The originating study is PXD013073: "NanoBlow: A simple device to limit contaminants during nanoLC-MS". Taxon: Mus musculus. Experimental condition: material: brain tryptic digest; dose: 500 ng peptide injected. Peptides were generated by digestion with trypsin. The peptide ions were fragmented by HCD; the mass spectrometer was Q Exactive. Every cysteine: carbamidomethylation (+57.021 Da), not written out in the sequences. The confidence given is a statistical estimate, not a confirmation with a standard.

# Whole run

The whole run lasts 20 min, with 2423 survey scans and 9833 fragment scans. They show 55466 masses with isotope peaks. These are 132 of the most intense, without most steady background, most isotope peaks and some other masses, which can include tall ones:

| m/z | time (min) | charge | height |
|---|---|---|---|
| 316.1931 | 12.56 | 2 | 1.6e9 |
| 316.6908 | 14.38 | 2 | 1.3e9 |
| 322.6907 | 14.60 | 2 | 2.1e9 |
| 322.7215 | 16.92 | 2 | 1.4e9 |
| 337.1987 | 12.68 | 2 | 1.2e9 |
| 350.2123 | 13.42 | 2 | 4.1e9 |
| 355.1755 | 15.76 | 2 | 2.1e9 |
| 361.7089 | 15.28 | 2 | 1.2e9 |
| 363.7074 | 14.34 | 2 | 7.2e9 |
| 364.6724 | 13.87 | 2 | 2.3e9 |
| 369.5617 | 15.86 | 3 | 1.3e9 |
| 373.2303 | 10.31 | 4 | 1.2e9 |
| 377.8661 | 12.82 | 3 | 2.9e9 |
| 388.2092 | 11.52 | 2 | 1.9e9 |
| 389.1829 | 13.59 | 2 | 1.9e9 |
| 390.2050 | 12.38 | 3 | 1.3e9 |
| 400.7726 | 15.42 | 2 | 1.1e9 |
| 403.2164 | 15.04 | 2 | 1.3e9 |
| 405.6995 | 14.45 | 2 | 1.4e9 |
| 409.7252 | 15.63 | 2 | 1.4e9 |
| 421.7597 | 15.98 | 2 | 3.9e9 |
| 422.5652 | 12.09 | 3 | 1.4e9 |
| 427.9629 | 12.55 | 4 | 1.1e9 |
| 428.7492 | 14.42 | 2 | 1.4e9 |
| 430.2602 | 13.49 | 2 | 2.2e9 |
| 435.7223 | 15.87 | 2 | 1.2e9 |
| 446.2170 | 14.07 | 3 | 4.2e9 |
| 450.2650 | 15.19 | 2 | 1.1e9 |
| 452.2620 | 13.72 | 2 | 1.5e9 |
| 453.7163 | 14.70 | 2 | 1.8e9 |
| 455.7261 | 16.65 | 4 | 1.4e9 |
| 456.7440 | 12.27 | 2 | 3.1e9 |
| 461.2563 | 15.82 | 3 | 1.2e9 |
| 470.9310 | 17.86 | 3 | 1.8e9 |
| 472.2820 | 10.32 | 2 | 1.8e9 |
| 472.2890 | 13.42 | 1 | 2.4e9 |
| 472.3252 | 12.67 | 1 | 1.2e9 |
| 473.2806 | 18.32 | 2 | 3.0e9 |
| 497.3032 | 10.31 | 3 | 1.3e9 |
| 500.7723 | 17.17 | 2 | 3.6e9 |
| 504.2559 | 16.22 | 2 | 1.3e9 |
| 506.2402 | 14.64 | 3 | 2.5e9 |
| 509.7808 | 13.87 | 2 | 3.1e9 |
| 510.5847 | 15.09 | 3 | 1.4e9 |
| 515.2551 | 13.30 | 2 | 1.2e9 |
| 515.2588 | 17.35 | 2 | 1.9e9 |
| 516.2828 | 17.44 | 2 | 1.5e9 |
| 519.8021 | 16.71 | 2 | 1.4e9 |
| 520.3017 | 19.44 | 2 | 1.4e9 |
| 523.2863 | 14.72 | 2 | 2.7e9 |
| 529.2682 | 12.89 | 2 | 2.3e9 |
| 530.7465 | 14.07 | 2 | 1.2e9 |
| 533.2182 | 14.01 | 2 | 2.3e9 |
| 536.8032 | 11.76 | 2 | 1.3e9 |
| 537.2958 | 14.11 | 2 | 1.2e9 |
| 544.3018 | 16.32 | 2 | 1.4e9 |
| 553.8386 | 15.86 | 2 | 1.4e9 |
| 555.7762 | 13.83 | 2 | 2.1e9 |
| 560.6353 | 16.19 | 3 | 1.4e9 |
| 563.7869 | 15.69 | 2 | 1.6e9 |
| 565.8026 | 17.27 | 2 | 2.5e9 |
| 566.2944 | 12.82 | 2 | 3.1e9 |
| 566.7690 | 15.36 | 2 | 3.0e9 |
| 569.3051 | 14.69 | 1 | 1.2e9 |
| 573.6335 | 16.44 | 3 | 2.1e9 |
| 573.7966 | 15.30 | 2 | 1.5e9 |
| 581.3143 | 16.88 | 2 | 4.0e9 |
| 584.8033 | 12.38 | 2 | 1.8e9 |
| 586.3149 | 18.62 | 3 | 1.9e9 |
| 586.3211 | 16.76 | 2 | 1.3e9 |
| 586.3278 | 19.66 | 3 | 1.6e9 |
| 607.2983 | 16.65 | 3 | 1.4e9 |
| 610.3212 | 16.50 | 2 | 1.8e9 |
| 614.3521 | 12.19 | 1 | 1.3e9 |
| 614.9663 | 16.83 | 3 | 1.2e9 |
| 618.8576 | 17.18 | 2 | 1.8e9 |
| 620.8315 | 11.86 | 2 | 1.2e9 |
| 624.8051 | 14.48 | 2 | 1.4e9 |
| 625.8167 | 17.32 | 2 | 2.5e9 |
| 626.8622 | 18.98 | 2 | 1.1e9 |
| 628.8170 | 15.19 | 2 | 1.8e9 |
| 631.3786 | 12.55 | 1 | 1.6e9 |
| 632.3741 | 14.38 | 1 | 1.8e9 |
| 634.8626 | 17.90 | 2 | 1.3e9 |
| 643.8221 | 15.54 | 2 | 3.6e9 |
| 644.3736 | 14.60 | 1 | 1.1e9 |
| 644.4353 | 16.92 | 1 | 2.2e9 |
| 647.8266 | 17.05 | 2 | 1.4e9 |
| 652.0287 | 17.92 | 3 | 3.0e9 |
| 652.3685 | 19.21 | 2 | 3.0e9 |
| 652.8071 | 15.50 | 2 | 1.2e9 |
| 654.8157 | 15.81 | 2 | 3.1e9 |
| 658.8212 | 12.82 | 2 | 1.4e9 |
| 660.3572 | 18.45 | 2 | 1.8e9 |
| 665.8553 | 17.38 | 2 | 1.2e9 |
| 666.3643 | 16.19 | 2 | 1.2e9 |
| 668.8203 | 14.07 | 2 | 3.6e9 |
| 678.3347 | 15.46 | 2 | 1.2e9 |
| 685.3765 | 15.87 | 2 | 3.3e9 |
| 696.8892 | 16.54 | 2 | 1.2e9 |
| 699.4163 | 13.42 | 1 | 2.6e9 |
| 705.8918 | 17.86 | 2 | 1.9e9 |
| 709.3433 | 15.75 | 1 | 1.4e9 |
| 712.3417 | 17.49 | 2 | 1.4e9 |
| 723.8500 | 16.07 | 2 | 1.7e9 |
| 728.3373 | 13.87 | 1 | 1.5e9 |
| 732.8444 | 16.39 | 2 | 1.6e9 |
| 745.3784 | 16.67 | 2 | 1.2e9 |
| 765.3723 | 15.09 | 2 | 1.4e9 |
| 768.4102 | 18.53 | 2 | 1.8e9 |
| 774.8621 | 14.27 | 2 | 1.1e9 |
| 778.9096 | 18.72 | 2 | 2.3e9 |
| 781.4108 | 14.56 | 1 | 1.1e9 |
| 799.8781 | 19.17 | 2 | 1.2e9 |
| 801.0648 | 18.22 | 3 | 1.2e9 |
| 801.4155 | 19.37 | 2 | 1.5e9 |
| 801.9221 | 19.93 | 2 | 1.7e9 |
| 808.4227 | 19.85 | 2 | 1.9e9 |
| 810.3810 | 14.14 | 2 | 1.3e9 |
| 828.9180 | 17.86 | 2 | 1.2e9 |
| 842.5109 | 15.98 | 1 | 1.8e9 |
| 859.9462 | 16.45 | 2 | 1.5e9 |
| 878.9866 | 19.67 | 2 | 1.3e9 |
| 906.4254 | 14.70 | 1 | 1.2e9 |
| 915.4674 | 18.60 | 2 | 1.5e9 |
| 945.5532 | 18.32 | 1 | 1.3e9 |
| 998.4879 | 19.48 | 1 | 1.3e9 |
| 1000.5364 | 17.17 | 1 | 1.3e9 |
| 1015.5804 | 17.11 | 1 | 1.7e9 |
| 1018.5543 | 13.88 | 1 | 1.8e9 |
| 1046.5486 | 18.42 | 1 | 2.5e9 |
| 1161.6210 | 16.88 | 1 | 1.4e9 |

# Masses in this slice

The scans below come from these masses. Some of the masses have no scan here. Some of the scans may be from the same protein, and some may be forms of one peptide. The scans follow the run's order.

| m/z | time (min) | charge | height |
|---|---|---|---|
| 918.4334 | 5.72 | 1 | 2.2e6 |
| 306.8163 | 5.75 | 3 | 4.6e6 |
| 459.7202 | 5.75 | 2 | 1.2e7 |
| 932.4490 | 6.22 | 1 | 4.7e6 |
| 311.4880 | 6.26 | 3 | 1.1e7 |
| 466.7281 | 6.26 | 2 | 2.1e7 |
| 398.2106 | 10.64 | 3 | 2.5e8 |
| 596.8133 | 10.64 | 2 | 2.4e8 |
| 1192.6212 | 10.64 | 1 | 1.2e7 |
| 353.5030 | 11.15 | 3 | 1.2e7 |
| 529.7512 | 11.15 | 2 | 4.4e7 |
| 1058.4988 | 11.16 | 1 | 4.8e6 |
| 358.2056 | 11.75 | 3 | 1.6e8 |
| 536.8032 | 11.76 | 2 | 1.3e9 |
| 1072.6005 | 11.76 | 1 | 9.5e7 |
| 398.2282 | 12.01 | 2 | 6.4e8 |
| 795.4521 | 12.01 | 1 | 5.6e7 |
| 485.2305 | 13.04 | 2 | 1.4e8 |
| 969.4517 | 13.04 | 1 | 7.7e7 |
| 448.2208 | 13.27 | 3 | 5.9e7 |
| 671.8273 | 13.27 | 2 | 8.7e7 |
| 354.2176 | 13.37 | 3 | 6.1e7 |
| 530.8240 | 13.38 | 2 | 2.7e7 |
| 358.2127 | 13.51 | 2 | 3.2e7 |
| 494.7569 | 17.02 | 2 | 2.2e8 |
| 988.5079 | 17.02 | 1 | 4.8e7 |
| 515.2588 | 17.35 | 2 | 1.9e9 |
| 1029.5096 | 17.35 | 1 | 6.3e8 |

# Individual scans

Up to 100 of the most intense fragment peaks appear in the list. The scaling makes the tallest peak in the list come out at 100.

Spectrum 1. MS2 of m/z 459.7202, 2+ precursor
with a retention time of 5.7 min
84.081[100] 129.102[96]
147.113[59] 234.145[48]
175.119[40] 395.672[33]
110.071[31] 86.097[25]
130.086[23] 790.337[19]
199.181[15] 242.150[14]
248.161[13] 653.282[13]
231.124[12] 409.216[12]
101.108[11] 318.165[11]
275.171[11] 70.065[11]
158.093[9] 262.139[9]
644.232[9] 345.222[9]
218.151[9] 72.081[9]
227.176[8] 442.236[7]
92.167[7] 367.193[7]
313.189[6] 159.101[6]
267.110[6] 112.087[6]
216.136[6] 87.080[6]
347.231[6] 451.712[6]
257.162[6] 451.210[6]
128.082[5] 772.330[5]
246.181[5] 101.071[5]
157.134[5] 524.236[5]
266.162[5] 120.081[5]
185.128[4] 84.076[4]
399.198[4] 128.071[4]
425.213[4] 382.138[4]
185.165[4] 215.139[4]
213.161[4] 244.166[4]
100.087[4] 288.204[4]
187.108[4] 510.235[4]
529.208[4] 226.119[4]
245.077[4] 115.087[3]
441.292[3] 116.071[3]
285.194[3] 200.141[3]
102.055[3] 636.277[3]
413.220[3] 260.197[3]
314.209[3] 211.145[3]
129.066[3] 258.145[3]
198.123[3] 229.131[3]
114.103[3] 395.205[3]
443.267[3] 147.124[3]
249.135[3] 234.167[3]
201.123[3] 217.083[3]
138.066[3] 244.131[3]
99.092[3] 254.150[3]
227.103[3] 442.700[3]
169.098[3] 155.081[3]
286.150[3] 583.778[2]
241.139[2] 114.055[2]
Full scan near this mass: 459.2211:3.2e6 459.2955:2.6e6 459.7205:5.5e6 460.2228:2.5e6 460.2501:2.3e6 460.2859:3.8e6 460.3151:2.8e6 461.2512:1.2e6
Marked peaks:
147.113 y1 +K
262.139 y2 +D
409.216 y3 +F
524.236 y4 +D
653.282 y5 +E
790.337 y6 +H
395.672 y6^2+
266.162 b2 +KH
395.205 b3 +E
510.235 b4 +D
772.330 b6 +FD
129.102 y1-H2O
130.086 y1-NH3
244.131 y2-H2O
249.135 b2-NH3
101.108 a1
451.210 p-NH3^2+
382.138 internal HED
529.208 internal HEDF
84.081 K-NH3 immonium
102.055 E immonium
110.071 H immonium
120.081 F immonium
451.712 p-NH3^2+ iso1
Candidate peptides: {"KHEDFDK": 0.99}
Protein: Spectrin alpha chain, non-erythrocytic 1 (Sptan1, P16546)

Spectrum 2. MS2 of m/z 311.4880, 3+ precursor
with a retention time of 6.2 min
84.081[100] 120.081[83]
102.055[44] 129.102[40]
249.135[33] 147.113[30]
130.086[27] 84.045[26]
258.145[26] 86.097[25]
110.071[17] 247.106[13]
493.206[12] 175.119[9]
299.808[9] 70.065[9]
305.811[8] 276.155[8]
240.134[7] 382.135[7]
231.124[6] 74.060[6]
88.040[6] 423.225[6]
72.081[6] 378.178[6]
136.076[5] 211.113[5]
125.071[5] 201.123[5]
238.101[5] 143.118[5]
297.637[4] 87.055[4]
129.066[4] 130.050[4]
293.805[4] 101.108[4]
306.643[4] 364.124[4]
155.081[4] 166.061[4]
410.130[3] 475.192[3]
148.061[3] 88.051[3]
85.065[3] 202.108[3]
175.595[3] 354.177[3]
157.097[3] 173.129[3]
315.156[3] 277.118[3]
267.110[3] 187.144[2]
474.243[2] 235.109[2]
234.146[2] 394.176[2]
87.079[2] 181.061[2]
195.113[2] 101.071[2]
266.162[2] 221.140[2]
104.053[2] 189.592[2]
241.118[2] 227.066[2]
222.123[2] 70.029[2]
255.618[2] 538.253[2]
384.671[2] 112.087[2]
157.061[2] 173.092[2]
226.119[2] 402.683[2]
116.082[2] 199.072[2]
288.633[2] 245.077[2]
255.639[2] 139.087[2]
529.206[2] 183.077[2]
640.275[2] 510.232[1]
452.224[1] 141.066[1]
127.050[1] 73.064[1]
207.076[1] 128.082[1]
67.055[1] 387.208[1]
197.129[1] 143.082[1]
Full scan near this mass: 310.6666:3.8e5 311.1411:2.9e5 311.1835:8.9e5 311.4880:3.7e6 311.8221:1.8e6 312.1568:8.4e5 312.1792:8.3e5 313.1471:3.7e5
Marked peaks:
147.113 y1 +K
74.060 y1^2+
276.155 y2 +E
423.225 y3 +F
538.253 y4 +D
402.683 y6^2+ +HE
266.162 b2 +KH
510.232 b4 +ED
255.618 b4^2+
129.102 y1-H2O
130.086 y1-NH3
258.145 y2-H2O
249.135 b2-NH3
125.071 b2-NH3^2+
378.178 b3-NH3
189.592 b3-NH3^2+
493.206 b4-NH3
247.106 b4-NH3^2+
640.275 b5-NH3
384.671 b6-H2O^2+
101.108 a1
305.811 p-NH3^3+
364.124 internal HED-H2O
382.135 internal HED
529.206 internal HEDF
84.045 E-H2O immonium
84.081 K-NH3 immonium
88.040 D immonium
102.055 E immonium
110.071 H immonium
120.081 F immonium
Candidate peptides: {"KHEDFEK": 0.99}
Protein: Spectrin alpha chain, non-erythrocytic 1 (Sptan1, P16546)

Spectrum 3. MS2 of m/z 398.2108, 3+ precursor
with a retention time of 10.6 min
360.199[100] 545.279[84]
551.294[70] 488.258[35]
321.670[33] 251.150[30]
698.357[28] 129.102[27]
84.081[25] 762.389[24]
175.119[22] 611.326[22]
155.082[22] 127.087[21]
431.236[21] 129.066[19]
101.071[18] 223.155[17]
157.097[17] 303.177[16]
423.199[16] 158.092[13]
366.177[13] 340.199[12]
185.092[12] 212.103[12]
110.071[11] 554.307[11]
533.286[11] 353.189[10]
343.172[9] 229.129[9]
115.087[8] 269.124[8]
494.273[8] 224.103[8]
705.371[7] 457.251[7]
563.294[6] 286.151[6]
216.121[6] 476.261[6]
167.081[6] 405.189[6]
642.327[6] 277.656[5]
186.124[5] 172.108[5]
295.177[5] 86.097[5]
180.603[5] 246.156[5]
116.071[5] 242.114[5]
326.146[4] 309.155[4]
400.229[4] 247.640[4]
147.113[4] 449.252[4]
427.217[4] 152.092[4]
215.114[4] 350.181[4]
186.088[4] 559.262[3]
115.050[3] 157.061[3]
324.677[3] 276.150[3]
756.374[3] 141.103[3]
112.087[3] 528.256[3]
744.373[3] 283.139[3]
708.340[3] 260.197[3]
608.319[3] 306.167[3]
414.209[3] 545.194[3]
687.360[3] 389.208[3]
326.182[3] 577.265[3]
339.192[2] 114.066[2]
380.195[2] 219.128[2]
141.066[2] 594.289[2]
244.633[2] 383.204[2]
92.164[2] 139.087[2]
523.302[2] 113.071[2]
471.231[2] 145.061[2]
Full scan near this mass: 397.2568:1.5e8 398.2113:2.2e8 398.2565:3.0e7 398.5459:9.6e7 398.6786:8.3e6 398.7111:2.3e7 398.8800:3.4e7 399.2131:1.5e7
Marked peaks:
175.119 y1 +R
246.156 y2 +A
303.177 y3 +G
152.092 y3^2+
360.199 y4 +G
180.603 y4^2+
431.236 y5 +A
216.121 y5^2+
488.258 y6 +G
244.633 y6^2+
545.279 y7 +G
642.327 y8 +P
321.670 y8^2+
350.181 y9^2+ +G
756.374 y10 +G
427.217 y11^2+ +P
186.124 b2 +KG
340.199 b4 +PG
219.128 b5^2+ +P
494.273 b6 +G
247.640 b6^2+
551.294 b7 +G
276.150 b7^2+
324.677 b8^2+ +P
705.371 b9 +G
353.189 b9^2+
762.389 b10 +G
158.092 y1-NH3
229.129 y2-NH3
286.151 y3-NH3
343.172 y4-NH3
414.209 y5-NH3
471.231 y6-NH3
528.256 y7-NH3
476.261 b6-H2O
533.286 b7-H2O
687.360 b9-H2O
744.373 b10-H2O
523.302 a7
101.071 internal GA-CO
115.050 internal GG
127.087 internal GP-CO
129.066 internal GA
155.082 internal GP
186.088 internal GGA
212.103 internal GPG
269.124 internal GPGG
283.139 internal PGGA
309.155 internal GPGP
366.177 internal PGPGG
423.199 internal PGGPGG
84.081 K-NH3 immonium
112.087 R-NH3 immonium
Candidate peptides: {"KGPGPGGPGGAGGAR": 0.99}
Protein: Neurogranin (Nrgn, P60761)

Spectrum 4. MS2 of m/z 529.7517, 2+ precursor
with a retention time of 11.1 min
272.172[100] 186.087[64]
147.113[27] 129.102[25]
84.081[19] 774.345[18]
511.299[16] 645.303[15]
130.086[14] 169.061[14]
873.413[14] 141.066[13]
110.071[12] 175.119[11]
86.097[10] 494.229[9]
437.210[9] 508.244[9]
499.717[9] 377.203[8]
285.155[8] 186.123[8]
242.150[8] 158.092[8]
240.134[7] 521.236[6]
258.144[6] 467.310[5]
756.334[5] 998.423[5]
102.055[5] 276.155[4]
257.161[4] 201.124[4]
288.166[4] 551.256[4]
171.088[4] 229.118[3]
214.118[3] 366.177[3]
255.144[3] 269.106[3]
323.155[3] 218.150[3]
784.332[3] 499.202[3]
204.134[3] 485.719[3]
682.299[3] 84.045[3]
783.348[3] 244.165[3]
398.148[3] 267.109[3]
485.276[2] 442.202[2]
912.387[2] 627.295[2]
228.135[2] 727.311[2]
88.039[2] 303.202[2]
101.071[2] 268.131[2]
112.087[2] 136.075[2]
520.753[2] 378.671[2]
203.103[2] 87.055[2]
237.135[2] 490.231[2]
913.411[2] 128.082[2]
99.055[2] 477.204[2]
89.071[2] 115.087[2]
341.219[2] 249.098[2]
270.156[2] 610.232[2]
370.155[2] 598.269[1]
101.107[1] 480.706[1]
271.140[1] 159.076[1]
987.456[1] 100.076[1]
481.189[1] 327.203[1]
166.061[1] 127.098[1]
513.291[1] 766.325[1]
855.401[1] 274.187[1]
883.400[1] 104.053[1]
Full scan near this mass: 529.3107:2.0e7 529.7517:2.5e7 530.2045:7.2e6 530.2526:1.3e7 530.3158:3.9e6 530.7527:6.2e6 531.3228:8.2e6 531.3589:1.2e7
Marked peaks:
147.113 y1 +K
276.155 y2 +E
377.203 y3 +T
508.244 y4 +M
645.303 y5 +H
323.155 y5^2+
774.345 y6 +E
873.413 y7 +V
437.210 y7^2+
987.456 y8 +N
494.229 y8^2+
186.087 b2 +AN
285.155 b3 +V
551.256 b5 +EH
682.299 b6 +M
783.348 b7 +T
912.387 b8 +E
129.102 y1-H2O
130.086 y1-NH3
258.144 y2-H2O
490.231 y4-H2O
627.295 y5-H2O
756.334 y6-H2O
378.671 y6-H2O^2+
855.401 y7-H2O
485.719 y8-NH3^2+
169.061 b2-NH3
268.131 b3-NH3
766.325 b7-NH3
158.092 a2
257.161 a3
521.236 p-NH3^2+
186.123 internal NV-CO
201.124 internal VE-CO
214.118 internal NV
229.118 internal VE
249.098 internal EH-H2O
267.109 internal EH
269.106 internal HM
366.177 internal VEH
370.155 internal HMT
398.148 internal EHM
84.045 E-H2O immonium
84.081 K-NH3 immonium
87.055 N immonium
101.107 K immonium
102.055 E immonium
104.053 M immonium
110.071 H immonium
Candidate peptides: {"ANVEHMTEK": 0.99}
Protein: ATP-dependent 6-phosphofructokinase, liver type (Pfkl, P12382)

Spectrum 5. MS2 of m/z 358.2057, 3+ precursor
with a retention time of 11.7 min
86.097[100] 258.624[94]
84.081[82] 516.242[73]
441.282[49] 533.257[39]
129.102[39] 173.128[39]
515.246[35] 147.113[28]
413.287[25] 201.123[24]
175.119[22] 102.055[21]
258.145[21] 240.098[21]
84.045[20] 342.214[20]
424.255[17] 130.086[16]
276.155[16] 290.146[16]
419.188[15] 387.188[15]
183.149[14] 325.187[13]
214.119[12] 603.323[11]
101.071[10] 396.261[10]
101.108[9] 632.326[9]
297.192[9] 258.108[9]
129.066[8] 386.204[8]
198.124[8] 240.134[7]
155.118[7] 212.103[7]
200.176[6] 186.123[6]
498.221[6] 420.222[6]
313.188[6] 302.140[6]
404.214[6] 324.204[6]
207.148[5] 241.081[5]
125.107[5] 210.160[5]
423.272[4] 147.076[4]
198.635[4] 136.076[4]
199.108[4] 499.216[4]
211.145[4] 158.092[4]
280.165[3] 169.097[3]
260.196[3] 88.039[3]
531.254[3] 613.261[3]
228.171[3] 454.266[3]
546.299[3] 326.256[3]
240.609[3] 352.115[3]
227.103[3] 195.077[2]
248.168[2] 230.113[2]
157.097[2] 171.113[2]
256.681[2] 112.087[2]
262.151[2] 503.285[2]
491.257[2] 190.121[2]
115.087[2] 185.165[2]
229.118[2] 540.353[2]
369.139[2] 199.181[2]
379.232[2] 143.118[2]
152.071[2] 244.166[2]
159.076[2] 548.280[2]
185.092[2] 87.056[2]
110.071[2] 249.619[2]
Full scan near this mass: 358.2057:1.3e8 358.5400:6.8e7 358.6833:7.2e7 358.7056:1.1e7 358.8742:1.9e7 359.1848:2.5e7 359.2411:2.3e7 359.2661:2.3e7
Marked peaks:
147.113 y1 +K
276.155 y2 +E
404.214 y3 +Q
533.257 y4 +E
632.326 y5 +V
228.171 b2 +KV
342.214 b3 +N
441.282 b4 +V
540.353 b5 +V
129.102 y1-H2O
130.086 y1-NH3
258.145 y2-H2O
386.204 y3-H2O
387.188 y3-NH3
515.246 y4-H2O
210.160 b2-H2O
211.145 b2-NH3
324.204 b3-H2O
325.187 b3-NH3
423.272 b4-H2O
424.255 b4-NH3
101.108 a1
200.176 a2
413.287 a4
313.188 internal VNV
84.045 E-H2O immonium
84.081 K-NH3 immonium
87.056 N immonium
101.071 Q immonium
102.055 E immonium
Candidate peptides: {"KVNVVEQEK": 0.99}
Protein: Alpha-enolase (Eno1, P17182)

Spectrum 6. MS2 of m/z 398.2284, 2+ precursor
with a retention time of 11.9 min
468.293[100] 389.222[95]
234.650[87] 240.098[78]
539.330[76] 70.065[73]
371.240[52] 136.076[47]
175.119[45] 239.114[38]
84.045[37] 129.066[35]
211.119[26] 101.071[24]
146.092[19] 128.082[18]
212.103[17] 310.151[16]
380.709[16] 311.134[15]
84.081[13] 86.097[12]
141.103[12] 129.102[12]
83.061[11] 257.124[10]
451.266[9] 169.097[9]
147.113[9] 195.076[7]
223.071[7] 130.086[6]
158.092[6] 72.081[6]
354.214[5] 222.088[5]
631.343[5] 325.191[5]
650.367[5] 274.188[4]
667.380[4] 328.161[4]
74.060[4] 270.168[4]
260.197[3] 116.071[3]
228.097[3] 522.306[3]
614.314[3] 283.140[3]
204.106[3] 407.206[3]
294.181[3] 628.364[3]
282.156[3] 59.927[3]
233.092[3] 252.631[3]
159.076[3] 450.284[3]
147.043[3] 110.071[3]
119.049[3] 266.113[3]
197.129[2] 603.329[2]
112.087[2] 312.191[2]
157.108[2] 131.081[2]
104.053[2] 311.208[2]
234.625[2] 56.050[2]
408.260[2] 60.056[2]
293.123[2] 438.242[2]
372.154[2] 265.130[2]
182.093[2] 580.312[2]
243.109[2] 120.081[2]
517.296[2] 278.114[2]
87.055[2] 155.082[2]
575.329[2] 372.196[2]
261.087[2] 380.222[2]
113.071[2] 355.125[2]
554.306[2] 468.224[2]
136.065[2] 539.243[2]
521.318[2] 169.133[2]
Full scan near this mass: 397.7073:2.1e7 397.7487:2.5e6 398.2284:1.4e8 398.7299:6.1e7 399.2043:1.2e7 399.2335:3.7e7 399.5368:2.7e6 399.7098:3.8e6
Marked peaks:
175.119 y1 +R
274.188 y2 +V
371.240 y3 +P
468.293 y4 +P
234.650 y4^2+
539.330 y5 +A
270.168 y5^2+
257.124 b2 +QQ
328.161 b3 +A
157.108 y1-H2O
158.092 y1-NH3
354.214 y3-NH3
450.284 y4-H2O
451.266 y4-NH3
522.306 y5-NH3
650.367 y6-NH3
239.114 b2-H2O
240.098 b2-NH3
310.151 b3-H2O
311.134 b3-NH3
407.206 b4-H2O
603.329 b6-H2O
101.071 a1
389.222 p-H2O^2+
141.103 internal AP-CO
169.097 internal AP
169.133 internal PV-CO
197.129 internal PV
294.181 internal PPV
70.065 P immonium
72.081 V immonium
84.045 Q-NH3 immonium
112.087 R-NH3 immonium
Candidate peptides: {"QQAPPVR": 0.99}
Protein: Dihydropyrimidinase-related protein 2 (Dpysl2, O08553)

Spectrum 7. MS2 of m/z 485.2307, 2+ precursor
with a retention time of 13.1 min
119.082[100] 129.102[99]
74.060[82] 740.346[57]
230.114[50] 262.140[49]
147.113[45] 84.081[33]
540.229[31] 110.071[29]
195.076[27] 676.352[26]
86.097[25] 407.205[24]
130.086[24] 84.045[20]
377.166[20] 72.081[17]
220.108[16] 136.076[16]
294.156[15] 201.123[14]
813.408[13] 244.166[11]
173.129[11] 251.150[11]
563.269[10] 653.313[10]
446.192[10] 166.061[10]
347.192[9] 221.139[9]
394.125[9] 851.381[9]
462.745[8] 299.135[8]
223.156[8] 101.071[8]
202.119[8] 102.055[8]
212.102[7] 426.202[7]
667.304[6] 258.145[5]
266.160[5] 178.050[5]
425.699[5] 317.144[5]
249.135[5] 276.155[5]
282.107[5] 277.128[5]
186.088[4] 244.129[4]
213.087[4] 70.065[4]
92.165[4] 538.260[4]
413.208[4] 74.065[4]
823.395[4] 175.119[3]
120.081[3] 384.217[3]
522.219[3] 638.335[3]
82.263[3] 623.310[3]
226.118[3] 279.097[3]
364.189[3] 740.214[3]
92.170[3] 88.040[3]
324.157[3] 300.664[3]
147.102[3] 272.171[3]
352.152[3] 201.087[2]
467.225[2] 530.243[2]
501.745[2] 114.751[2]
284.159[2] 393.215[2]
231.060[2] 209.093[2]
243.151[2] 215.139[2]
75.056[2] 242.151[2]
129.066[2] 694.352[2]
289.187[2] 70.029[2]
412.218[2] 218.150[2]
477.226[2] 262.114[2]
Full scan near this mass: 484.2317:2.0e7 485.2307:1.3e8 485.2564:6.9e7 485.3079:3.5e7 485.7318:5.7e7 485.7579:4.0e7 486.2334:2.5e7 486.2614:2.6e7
Marked peaks:
147.113 y1 +K
262.140 y2 +D
377.166 y3 +D
540.229 y4 +Y
653.313 y5 +I
740.346 y6 +S
230.114 b2 +TQ
317.144 b3 +S
129.102 y1-H2O
130.086 y1-NH3
244.129 y2-H2O
522.219 y4-H2O
851.381 y7-NH3
425.699 y7-H2O^2+
212.102 b2-H2O
213.087 b2-NH3
299.135 b3-H2O
412.218 b4-H2O
74.060 a1
202.119 a2
364.189 internal SIY
394.125 internal YDD
84.045 Q-NH3 immonium
84.081 K-NH3 immonium
86.097 L/I immonium
88.040 D immonium
101.071 Q immonium
136.076 Y immonium
Candidate peptides: {"TQSIYDDK": 0.99}
Protein: Excitatory amino acid transporter 2 (Slc1a2, P43006)

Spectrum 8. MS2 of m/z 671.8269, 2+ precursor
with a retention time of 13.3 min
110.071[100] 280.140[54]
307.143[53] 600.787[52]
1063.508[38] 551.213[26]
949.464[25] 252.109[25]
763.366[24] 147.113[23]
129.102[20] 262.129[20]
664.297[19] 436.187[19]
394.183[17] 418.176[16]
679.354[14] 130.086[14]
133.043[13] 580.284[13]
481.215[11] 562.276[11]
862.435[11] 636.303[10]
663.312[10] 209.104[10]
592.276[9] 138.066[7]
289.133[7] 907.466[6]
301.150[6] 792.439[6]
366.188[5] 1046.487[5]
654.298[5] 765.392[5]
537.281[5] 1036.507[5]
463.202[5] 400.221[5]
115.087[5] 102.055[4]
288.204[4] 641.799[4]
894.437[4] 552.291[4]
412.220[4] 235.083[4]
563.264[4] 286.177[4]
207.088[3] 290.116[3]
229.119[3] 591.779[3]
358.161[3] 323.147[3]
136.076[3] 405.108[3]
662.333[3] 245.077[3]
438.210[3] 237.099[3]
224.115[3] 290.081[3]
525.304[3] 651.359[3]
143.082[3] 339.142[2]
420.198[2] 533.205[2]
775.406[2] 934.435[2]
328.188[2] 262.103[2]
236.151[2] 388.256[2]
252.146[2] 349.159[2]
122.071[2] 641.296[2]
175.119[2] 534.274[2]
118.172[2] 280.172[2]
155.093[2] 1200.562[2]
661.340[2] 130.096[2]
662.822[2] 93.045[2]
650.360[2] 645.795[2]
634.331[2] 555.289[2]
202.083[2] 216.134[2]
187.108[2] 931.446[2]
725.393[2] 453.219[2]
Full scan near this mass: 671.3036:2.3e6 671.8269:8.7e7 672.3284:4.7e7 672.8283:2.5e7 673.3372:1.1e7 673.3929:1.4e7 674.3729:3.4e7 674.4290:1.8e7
Marked peaks:
147.113 y1 +K
307.143 y2 +C
436.187 y3 +E
551.213 y4 +D
664.297 y5 +I
763.366 y6 +V
862.435 y7 +V
949.464 y8 +S
1063.508 y9 +N
1200.562 y10 +H
600.787 y10^2+
636.303 y11^2+ +A
143.082 b2 +AA
280.140 b3 +H
394.183 b4 +N
481.215 b5 +S
580.284 b6 +V
679.354 b7 +V
792.439 b8 +I
907.466 b9 +D
1036.507 b10 +E
129.102 y1-H2O
130.086 y1-NH3
289.133 y2-H2O
290.116 y2-NH3
418.176 y3-H2O
533.205 y4-H2O
1046.487 y9-NH3
591.779 y10-H2O^2+
592.276 y10-NH3^2+
262.129 b3-H2O
463.202 b5-H2O
562.276 b6-H2O
661.340 b7-H2O
775.406 b8-NH3
115.087 a2
252.146 a3
366.188 a4
453.219 a5
552.291 a6
651.359 a7
662.822 p-H2O^2+
663.312 p-NH3^2+
187.108 internal SV
202.083 internal NS
209.104 internal AH
224.115 internal HN-CO
229.119 internal ID
245.077 internal DE
252.109 internal HN
286.177 internal SVV
290.081 internal EC
301.150 internal NSV
323.147 internal AHN
328.188 internal VID
339.142 internal HNS
358.161 internal IDE
400.221 internal NSVV
405.108 internal DEC
438.210 internal HNSV
102.055 E immonium
110.071 H immonium
133.043 C(cam) immonium
Candidate peptides: {"AAHNSVVIDECK": 0.99}
Protein: Excitatory amino acid transporter 2 (Slc1a2, P43006)

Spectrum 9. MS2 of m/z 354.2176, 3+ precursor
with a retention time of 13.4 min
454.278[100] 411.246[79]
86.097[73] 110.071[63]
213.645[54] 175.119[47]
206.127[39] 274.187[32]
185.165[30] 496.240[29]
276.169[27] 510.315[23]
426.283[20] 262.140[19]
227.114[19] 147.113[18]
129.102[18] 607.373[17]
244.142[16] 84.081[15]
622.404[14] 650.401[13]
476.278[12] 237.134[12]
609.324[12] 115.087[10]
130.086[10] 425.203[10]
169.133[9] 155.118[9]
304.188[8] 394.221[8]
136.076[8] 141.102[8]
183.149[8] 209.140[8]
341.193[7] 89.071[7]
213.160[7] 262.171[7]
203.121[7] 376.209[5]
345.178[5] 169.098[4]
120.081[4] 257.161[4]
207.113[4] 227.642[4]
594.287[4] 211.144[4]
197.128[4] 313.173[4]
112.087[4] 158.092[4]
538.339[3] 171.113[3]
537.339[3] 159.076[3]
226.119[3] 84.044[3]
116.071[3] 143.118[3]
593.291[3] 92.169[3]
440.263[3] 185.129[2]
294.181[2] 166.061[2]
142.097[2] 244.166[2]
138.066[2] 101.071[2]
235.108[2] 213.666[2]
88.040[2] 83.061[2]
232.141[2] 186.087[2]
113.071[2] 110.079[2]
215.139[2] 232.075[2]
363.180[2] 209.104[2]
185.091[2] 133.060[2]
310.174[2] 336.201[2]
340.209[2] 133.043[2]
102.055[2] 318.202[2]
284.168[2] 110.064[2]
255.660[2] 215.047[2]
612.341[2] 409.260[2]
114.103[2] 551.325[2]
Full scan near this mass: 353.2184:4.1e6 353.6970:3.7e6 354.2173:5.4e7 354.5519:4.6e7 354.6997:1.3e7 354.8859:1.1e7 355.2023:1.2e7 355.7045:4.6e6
Marked peaks:
175.119 y1 +R
274.187 y2 +V
411.246 y3 +H
206.127 y3^2+
510.315 y4 +V
255.660 y4^2+
607.373 y5 +P
304.188 y5^2+
409.260 y7^2+ +PL
244.142 b2 +SR
341.193 b3 +P
454.278 b4 +L
227.642 b4^2+
551.325 b5 +P
276.169 b5^2+
650.401 b6 +V
158.092 y1-NH3
257.161 y2-NH3
394.221 y3-NH3
227.114 b2-NH3
426.283 a4
622.404 a6
169.133 internal PV-CO
183.149 internal PL-CO
197.128 internal PV
209.140 internal VH-CO
211.144 internal PL
237.134 internal VH
336.201 internal VHV
86.097 L/I immonium
110.071 H immonium
112.087 R-NH3 immonium
Candidate peptides: {"SRPLPVHVR": 0.99}
Protein: Immunoglobulin superfamily member 8 (Igsf8, Q8R366)

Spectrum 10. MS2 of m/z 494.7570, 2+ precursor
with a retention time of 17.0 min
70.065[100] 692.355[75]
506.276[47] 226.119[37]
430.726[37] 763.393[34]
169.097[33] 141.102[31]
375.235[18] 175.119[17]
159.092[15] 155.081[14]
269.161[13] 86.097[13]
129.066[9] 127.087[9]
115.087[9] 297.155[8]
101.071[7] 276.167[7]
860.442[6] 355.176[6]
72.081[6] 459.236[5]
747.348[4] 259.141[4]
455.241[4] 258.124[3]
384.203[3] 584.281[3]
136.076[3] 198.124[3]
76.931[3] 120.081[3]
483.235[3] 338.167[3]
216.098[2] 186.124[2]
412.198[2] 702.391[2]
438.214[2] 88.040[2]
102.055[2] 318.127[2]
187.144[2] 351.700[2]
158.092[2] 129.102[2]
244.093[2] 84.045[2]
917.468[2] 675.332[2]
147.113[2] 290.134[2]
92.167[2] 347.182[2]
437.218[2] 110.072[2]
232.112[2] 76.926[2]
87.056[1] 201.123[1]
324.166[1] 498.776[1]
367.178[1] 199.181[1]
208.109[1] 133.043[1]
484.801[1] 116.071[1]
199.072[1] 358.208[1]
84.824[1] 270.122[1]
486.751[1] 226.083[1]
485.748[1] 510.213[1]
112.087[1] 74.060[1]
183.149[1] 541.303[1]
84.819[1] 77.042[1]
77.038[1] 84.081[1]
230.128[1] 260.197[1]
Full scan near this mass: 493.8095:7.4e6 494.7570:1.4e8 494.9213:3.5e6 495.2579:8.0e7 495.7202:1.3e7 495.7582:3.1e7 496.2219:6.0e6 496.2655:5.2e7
Marked peaks:
175.119 y1 +R
276.167 y2 +T
375.235 y3 +V
506.276 y4 +M
692.355 y5 +W
763.393 y6 +A
860.442 y7 +P
430.726 y7^2+
917.468 y8 +G
459.236 y8^2+
129.066 b2 +AG
226.119 b3 +P
297.155 b4 +A
483.235 b5 +W
158.092 y1-NH3
259.141 y2-NH3
358.208 y3-NH3
675.332 y5-NH3
338.167 y5-NH3^2+
208.109 b3-H2O
101.071 a2
198.124 a3
269.161 a4
455.241 a5
485.748 p-H2O^2+
127.087 internal GP-CO
141.102 internal PA-CO
155.081 internal GP
169.097 internal PA
201.123 internal VT
230.128 internal AW-CO
258.124 internal AW
290.134 internal WM-CO
318.127 internal WM
355.176 internal PAW
412.198 internal GPAW
70.065 P immonium
72.081 V immonium
74.060 T immonium
112.087 R-NH3 immonium
159.092 W immonium
Candidate peptides: {"AGPAWMVTR": 0.99}
Protein: Microtubule-associated protein 6 (Map6, Q7TSJ2)

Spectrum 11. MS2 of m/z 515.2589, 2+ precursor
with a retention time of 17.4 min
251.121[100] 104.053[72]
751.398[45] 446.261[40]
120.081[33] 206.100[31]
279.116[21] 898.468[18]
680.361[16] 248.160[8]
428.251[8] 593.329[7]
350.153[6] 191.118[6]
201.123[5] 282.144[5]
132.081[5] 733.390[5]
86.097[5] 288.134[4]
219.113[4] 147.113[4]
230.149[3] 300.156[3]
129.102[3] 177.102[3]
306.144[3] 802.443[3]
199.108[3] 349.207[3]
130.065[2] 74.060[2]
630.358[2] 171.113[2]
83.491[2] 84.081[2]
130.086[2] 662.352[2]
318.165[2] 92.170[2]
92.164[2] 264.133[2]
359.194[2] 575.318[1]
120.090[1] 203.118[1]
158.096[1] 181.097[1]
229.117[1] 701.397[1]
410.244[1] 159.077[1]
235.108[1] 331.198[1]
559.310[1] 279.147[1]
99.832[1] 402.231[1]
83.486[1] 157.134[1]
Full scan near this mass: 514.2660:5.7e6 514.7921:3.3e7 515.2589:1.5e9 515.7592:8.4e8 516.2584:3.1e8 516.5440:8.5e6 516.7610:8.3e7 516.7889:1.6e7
Marked peaks:
147.113 y1 +K
248.160 y2 +T
349.207 y3 +T
446.261 y4 +P
593.329 y5 +F
680.361 y6 +S
751.398 y7 +A
898.468 y8 +F
279.116 b2 +MF
350.153 b3 +A
129.102 y1-H2O
130.086 y1-NH3
230.149 y2-H2O
331.198 y3-H2O
428.251 y4-H2O
575.318 y5-H2O
662.352 y6-H2O
733.390 y7-H2O
251.121 a2
159.077 internal AS
171.113 internal PT-CO
181.097 internal PT-H2O
191.118 internal FA-CO
199.108 internal PT
219.113 internal FA
235.108 internal SF
282.144 internal PTT-H2O
288.134 internal FAS-H2O
300.156 internal PTT
306.144 internal FAS
74.060 T immonium
84.081 K-NH3 immonium
104.053 M immonium
120.081 F immonium
Candidate peptides: {"MFASFPTTK": 0.99}
Protein: Hemoglobin subunit alpha (Hba, P01942) (or a close relative)

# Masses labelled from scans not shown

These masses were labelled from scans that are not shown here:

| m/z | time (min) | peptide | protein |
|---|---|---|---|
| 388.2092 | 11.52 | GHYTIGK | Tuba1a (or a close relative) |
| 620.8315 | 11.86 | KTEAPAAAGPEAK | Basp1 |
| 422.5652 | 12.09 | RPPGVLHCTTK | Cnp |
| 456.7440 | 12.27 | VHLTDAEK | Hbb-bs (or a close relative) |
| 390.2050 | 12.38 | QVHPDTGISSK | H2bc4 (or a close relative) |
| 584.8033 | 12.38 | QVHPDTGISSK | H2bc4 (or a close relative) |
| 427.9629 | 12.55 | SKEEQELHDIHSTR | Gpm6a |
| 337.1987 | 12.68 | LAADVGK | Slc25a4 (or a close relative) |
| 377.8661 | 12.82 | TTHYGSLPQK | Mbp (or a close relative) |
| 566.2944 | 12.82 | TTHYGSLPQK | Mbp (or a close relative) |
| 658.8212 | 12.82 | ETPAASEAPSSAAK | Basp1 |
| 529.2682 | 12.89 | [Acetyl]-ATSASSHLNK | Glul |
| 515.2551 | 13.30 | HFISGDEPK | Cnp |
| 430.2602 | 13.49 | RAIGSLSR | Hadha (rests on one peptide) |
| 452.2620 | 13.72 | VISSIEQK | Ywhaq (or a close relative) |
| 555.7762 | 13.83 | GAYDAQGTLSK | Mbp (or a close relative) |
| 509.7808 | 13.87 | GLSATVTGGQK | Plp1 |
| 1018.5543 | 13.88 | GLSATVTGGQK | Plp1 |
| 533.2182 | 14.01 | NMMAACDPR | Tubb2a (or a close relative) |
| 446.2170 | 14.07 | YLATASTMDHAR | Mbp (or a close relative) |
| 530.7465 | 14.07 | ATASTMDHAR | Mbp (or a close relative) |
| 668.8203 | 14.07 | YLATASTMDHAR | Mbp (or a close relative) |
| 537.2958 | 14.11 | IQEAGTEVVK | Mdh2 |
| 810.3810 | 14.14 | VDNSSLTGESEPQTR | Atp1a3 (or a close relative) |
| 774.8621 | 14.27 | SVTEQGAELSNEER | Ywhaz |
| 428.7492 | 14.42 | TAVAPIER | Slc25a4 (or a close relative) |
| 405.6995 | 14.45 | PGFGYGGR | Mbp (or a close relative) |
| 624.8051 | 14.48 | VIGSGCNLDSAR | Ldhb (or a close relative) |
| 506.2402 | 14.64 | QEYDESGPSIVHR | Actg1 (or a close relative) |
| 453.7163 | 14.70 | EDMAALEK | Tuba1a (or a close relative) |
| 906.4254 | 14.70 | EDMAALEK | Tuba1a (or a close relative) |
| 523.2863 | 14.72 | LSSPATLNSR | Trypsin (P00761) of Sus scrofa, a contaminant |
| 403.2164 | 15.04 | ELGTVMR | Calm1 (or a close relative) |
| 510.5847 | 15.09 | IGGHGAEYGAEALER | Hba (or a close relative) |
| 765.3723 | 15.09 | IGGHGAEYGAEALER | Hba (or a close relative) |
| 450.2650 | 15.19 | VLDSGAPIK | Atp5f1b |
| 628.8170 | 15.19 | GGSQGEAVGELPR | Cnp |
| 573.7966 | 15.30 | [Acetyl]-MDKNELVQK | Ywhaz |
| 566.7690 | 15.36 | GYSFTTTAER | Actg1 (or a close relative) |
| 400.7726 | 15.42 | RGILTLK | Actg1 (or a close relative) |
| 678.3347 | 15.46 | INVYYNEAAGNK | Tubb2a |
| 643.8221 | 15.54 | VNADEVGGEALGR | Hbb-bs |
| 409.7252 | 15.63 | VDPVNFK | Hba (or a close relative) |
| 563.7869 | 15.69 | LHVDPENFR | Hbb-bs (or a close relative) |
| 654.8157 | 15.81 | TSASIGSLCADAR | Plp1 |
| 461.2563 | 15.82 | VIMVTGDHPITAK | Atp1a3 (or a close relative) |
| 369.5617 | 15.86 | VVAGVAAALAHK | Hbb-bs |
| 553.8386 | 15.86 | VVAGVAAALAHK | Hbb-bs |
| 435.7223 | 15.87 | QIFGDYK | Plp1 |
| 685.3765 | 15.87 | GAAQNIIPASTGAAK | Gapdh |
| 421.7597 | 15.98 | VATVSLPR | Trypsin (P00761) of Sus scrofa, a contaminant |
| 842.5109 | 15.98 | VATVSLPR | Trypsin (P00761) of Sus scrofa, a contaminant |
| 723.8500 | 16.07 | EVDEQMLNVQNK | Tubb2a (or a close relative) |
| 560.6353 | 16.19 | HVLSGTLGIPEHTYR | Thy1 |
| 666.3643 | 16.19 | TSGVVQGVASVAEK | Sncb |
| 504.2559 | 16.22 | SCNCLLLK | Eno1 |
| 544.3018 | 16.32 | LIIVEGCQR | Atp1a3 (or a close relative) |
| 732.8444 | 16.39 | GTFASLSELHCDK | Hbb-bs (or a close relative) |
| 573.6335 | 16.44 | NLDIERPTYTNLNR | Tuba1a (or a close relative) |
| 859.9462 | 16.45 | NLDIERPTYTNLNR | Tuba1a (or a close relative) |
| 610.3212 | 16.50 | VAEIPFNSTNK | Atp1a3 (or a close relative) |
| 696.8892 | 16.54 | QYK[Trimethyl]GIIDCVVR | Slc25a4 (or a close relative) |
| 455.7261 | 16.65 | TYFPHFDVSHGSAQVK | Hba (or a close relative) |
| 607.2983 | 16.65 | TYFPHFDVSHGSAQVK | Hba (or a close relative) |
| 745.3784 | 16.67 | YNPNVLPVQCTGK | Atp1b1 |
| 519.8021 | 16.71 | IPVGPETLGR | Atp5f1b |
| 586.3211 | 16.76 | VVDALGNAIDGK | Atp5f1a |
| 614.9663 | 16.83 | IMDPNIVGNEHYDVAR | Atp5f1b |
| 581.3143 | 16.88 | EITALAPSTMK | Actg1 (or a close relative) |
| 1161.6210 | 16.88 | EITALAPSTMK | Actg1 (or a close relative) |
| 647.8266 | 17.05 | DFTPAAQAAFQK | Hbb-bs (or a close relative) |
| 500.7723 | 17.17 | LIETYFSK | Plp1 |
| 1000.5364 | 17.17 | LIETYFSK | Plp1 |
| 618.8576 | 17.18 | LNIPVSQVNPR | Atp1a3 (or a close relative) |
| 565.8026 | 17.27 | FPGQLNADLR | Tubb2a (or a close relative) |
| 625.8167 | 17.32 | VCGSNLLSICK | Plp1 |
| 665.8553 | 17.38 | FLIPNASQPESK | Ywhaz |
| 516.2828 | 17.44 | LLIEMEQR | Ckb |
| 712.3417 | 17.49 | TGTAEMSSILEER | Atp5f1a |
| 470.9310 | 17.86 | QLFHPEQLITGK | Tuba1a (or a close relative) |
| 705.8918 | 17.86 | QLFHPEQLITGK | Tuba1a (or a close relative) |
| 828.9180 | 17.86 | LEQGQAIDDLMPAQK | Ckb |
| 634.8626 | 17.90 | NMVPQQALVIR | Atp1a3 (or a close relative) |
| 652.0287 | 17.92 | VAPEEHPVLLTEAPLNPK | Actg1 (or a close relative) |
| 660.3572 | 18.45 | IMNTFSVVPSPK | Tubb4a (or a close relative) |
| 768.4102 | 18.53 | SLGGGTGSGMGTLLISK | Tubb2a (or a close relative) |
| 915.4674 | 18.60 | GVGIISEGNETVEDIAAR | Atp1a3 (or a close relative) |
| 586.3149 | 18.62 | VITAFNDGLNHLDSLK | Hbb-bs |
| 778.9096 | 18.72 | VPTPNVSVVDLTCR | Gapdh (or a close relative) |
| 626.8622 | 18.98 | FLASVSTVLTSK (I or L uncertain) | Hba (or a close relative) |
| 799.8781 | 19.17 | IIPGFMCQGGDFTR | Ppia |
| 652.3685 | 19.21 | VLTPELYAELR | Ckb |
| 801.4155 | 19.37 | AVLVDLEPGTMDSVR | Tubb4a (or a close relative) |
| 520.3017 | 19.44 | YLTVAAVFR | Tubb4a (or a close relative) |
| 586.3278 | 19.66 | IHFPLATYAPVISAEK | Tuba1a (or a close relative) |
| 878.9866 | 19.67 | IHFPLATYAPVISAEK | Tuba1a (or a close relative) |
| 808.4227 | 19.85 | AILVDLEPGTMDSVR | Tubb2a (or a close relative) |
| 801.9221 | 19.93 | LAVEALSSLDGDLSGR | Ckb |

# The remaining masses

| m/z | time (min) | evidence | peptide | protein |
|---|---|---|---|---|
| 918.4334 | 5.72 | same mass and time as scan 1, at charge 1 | KHEDFDK | Sptan1 |
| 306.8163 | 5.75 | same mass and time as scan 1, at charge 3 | KHEDFDK | Sptan1 |
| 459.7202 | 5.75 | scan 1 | KHEDFDK | Sptan1 |
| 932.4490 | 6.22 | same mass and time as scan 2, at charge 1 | KHEDFEK | Sptan1 |
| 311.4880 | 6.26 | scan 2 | KHEDFEK | Sptan1 |
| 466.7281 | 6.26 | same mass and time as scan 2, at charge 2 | KHEDFEK | Sptan1 |
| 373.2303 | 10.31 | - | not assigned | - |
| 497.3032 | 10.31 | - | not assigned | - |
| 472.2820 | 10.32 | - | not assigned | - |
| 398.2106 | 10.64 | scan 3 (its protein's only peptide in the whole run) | KGPGPGGPGGAGGAR | Nrgn (rests on one peptide) |
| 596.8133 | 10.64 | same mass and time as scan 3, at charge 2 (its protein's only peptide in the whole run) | KGPGPGGPGGAGGAR | Nrgn (rests on one peptide) |
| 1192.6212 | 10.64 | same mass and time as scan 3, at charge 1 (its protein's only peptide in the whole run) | KGPGPGGPGGAGGAR | Nrgn (rests on one peptide) |
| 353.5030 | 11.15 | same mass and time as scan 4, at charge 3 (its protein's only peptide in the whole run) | ANVEHMTEK | Pfkl (rests on one peptide) |
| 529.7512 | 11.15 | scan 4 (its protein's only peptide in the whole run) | ANVEHMTEK | Pfkl (rests on one peptide) |
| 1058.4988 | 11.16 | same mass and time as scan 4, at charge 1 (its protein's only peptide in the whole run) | ANVEHMTEK | Pfkl (rests on one peptide) |
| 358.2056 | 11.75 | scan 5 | KVNVVEQEK | Eno1 |
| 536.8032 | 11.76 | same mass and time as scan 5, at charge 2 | KVNVVEQEK | Eno1 |
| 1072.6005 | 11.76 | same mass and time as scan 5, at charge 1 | KVNVVEQEK | Eno1 |
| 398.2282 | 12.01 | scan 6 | QQAPPVR | Dpysl2 |
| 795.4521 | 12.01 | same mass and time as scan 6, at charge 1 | QQAPPVR | Dpysl2 |
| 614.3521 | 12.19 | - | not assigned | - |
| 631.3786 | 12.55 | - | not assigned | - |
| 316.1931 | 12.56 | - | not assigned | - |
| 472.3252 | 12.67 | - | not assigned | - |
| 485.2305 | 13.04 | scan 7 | TQSIYDDK | Slc1a2 |
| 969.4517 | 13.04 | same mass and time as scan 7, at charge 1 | TQSIYDDK | Slc1a2 |
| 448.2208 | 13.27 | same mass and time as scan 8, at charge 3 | AAHNSVVIDECK | Slc1a2 |
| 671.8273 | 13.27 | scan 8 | AAHNSVVIDECK | Slc1a2 |
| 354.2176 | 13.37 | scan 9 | SRPLPVHVR | Igsf8 |
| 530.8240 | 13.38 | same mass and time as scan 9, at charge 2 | SRPLPVHVR | Igsf8 |
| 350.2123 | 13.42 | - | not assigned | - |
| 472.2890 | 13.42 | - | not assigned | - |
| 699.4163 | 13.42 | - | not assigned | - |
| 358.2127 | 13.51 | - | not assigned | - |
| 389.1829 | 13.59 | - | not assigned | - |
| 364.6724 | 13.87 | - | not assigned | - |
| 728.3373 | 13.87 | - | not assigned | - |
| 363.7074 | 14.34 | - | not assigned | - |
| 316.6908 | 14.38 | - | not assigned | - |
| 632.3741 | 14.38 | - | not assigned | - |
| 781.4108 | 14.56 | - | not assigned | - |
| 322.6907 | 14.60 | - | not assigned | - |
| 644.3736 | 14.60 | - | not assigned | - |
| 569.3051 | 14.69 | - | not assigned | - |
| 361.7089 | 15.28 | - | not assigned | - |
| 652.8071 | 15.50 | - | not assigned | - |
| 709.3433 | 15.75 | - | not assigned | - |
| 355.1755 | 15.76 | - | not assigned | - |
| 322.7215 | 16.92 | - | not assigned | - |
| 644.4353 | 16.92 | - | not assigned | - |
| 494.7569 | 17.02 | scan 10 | AGPAWMVTR | Map6 |
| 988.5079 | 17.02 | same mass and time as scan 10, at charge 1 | AGPAWMVTR | Map6 |
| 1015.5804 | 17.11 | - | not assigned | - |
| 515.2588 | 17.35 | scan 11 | MFASFPTTK | Hba (or a close relative) |
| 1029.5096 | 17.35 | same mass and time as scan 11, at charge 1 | MFASFPTTK | Hba (or a close relative) |
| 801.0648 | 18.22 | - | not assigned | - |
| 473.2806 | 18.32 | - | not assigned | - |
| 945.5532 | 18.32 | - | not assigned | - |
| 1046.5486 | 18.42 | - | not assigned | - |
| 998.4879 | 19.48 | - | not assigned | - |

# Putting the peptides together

- Scans 1 and 2: 2 peptides of Spectrin alpha chain, non-erythrocytic 1 (Sptan1, P16546). These scans cover residues 508-514 and 1486-1492 of its 2472 residues.
- Scans 7 and 8: 2 peptides of Excitatory amino acid transporter 2 (Slc1a2, P43006). These scans cover residues 518-525 and 538-549 of its 572 residues.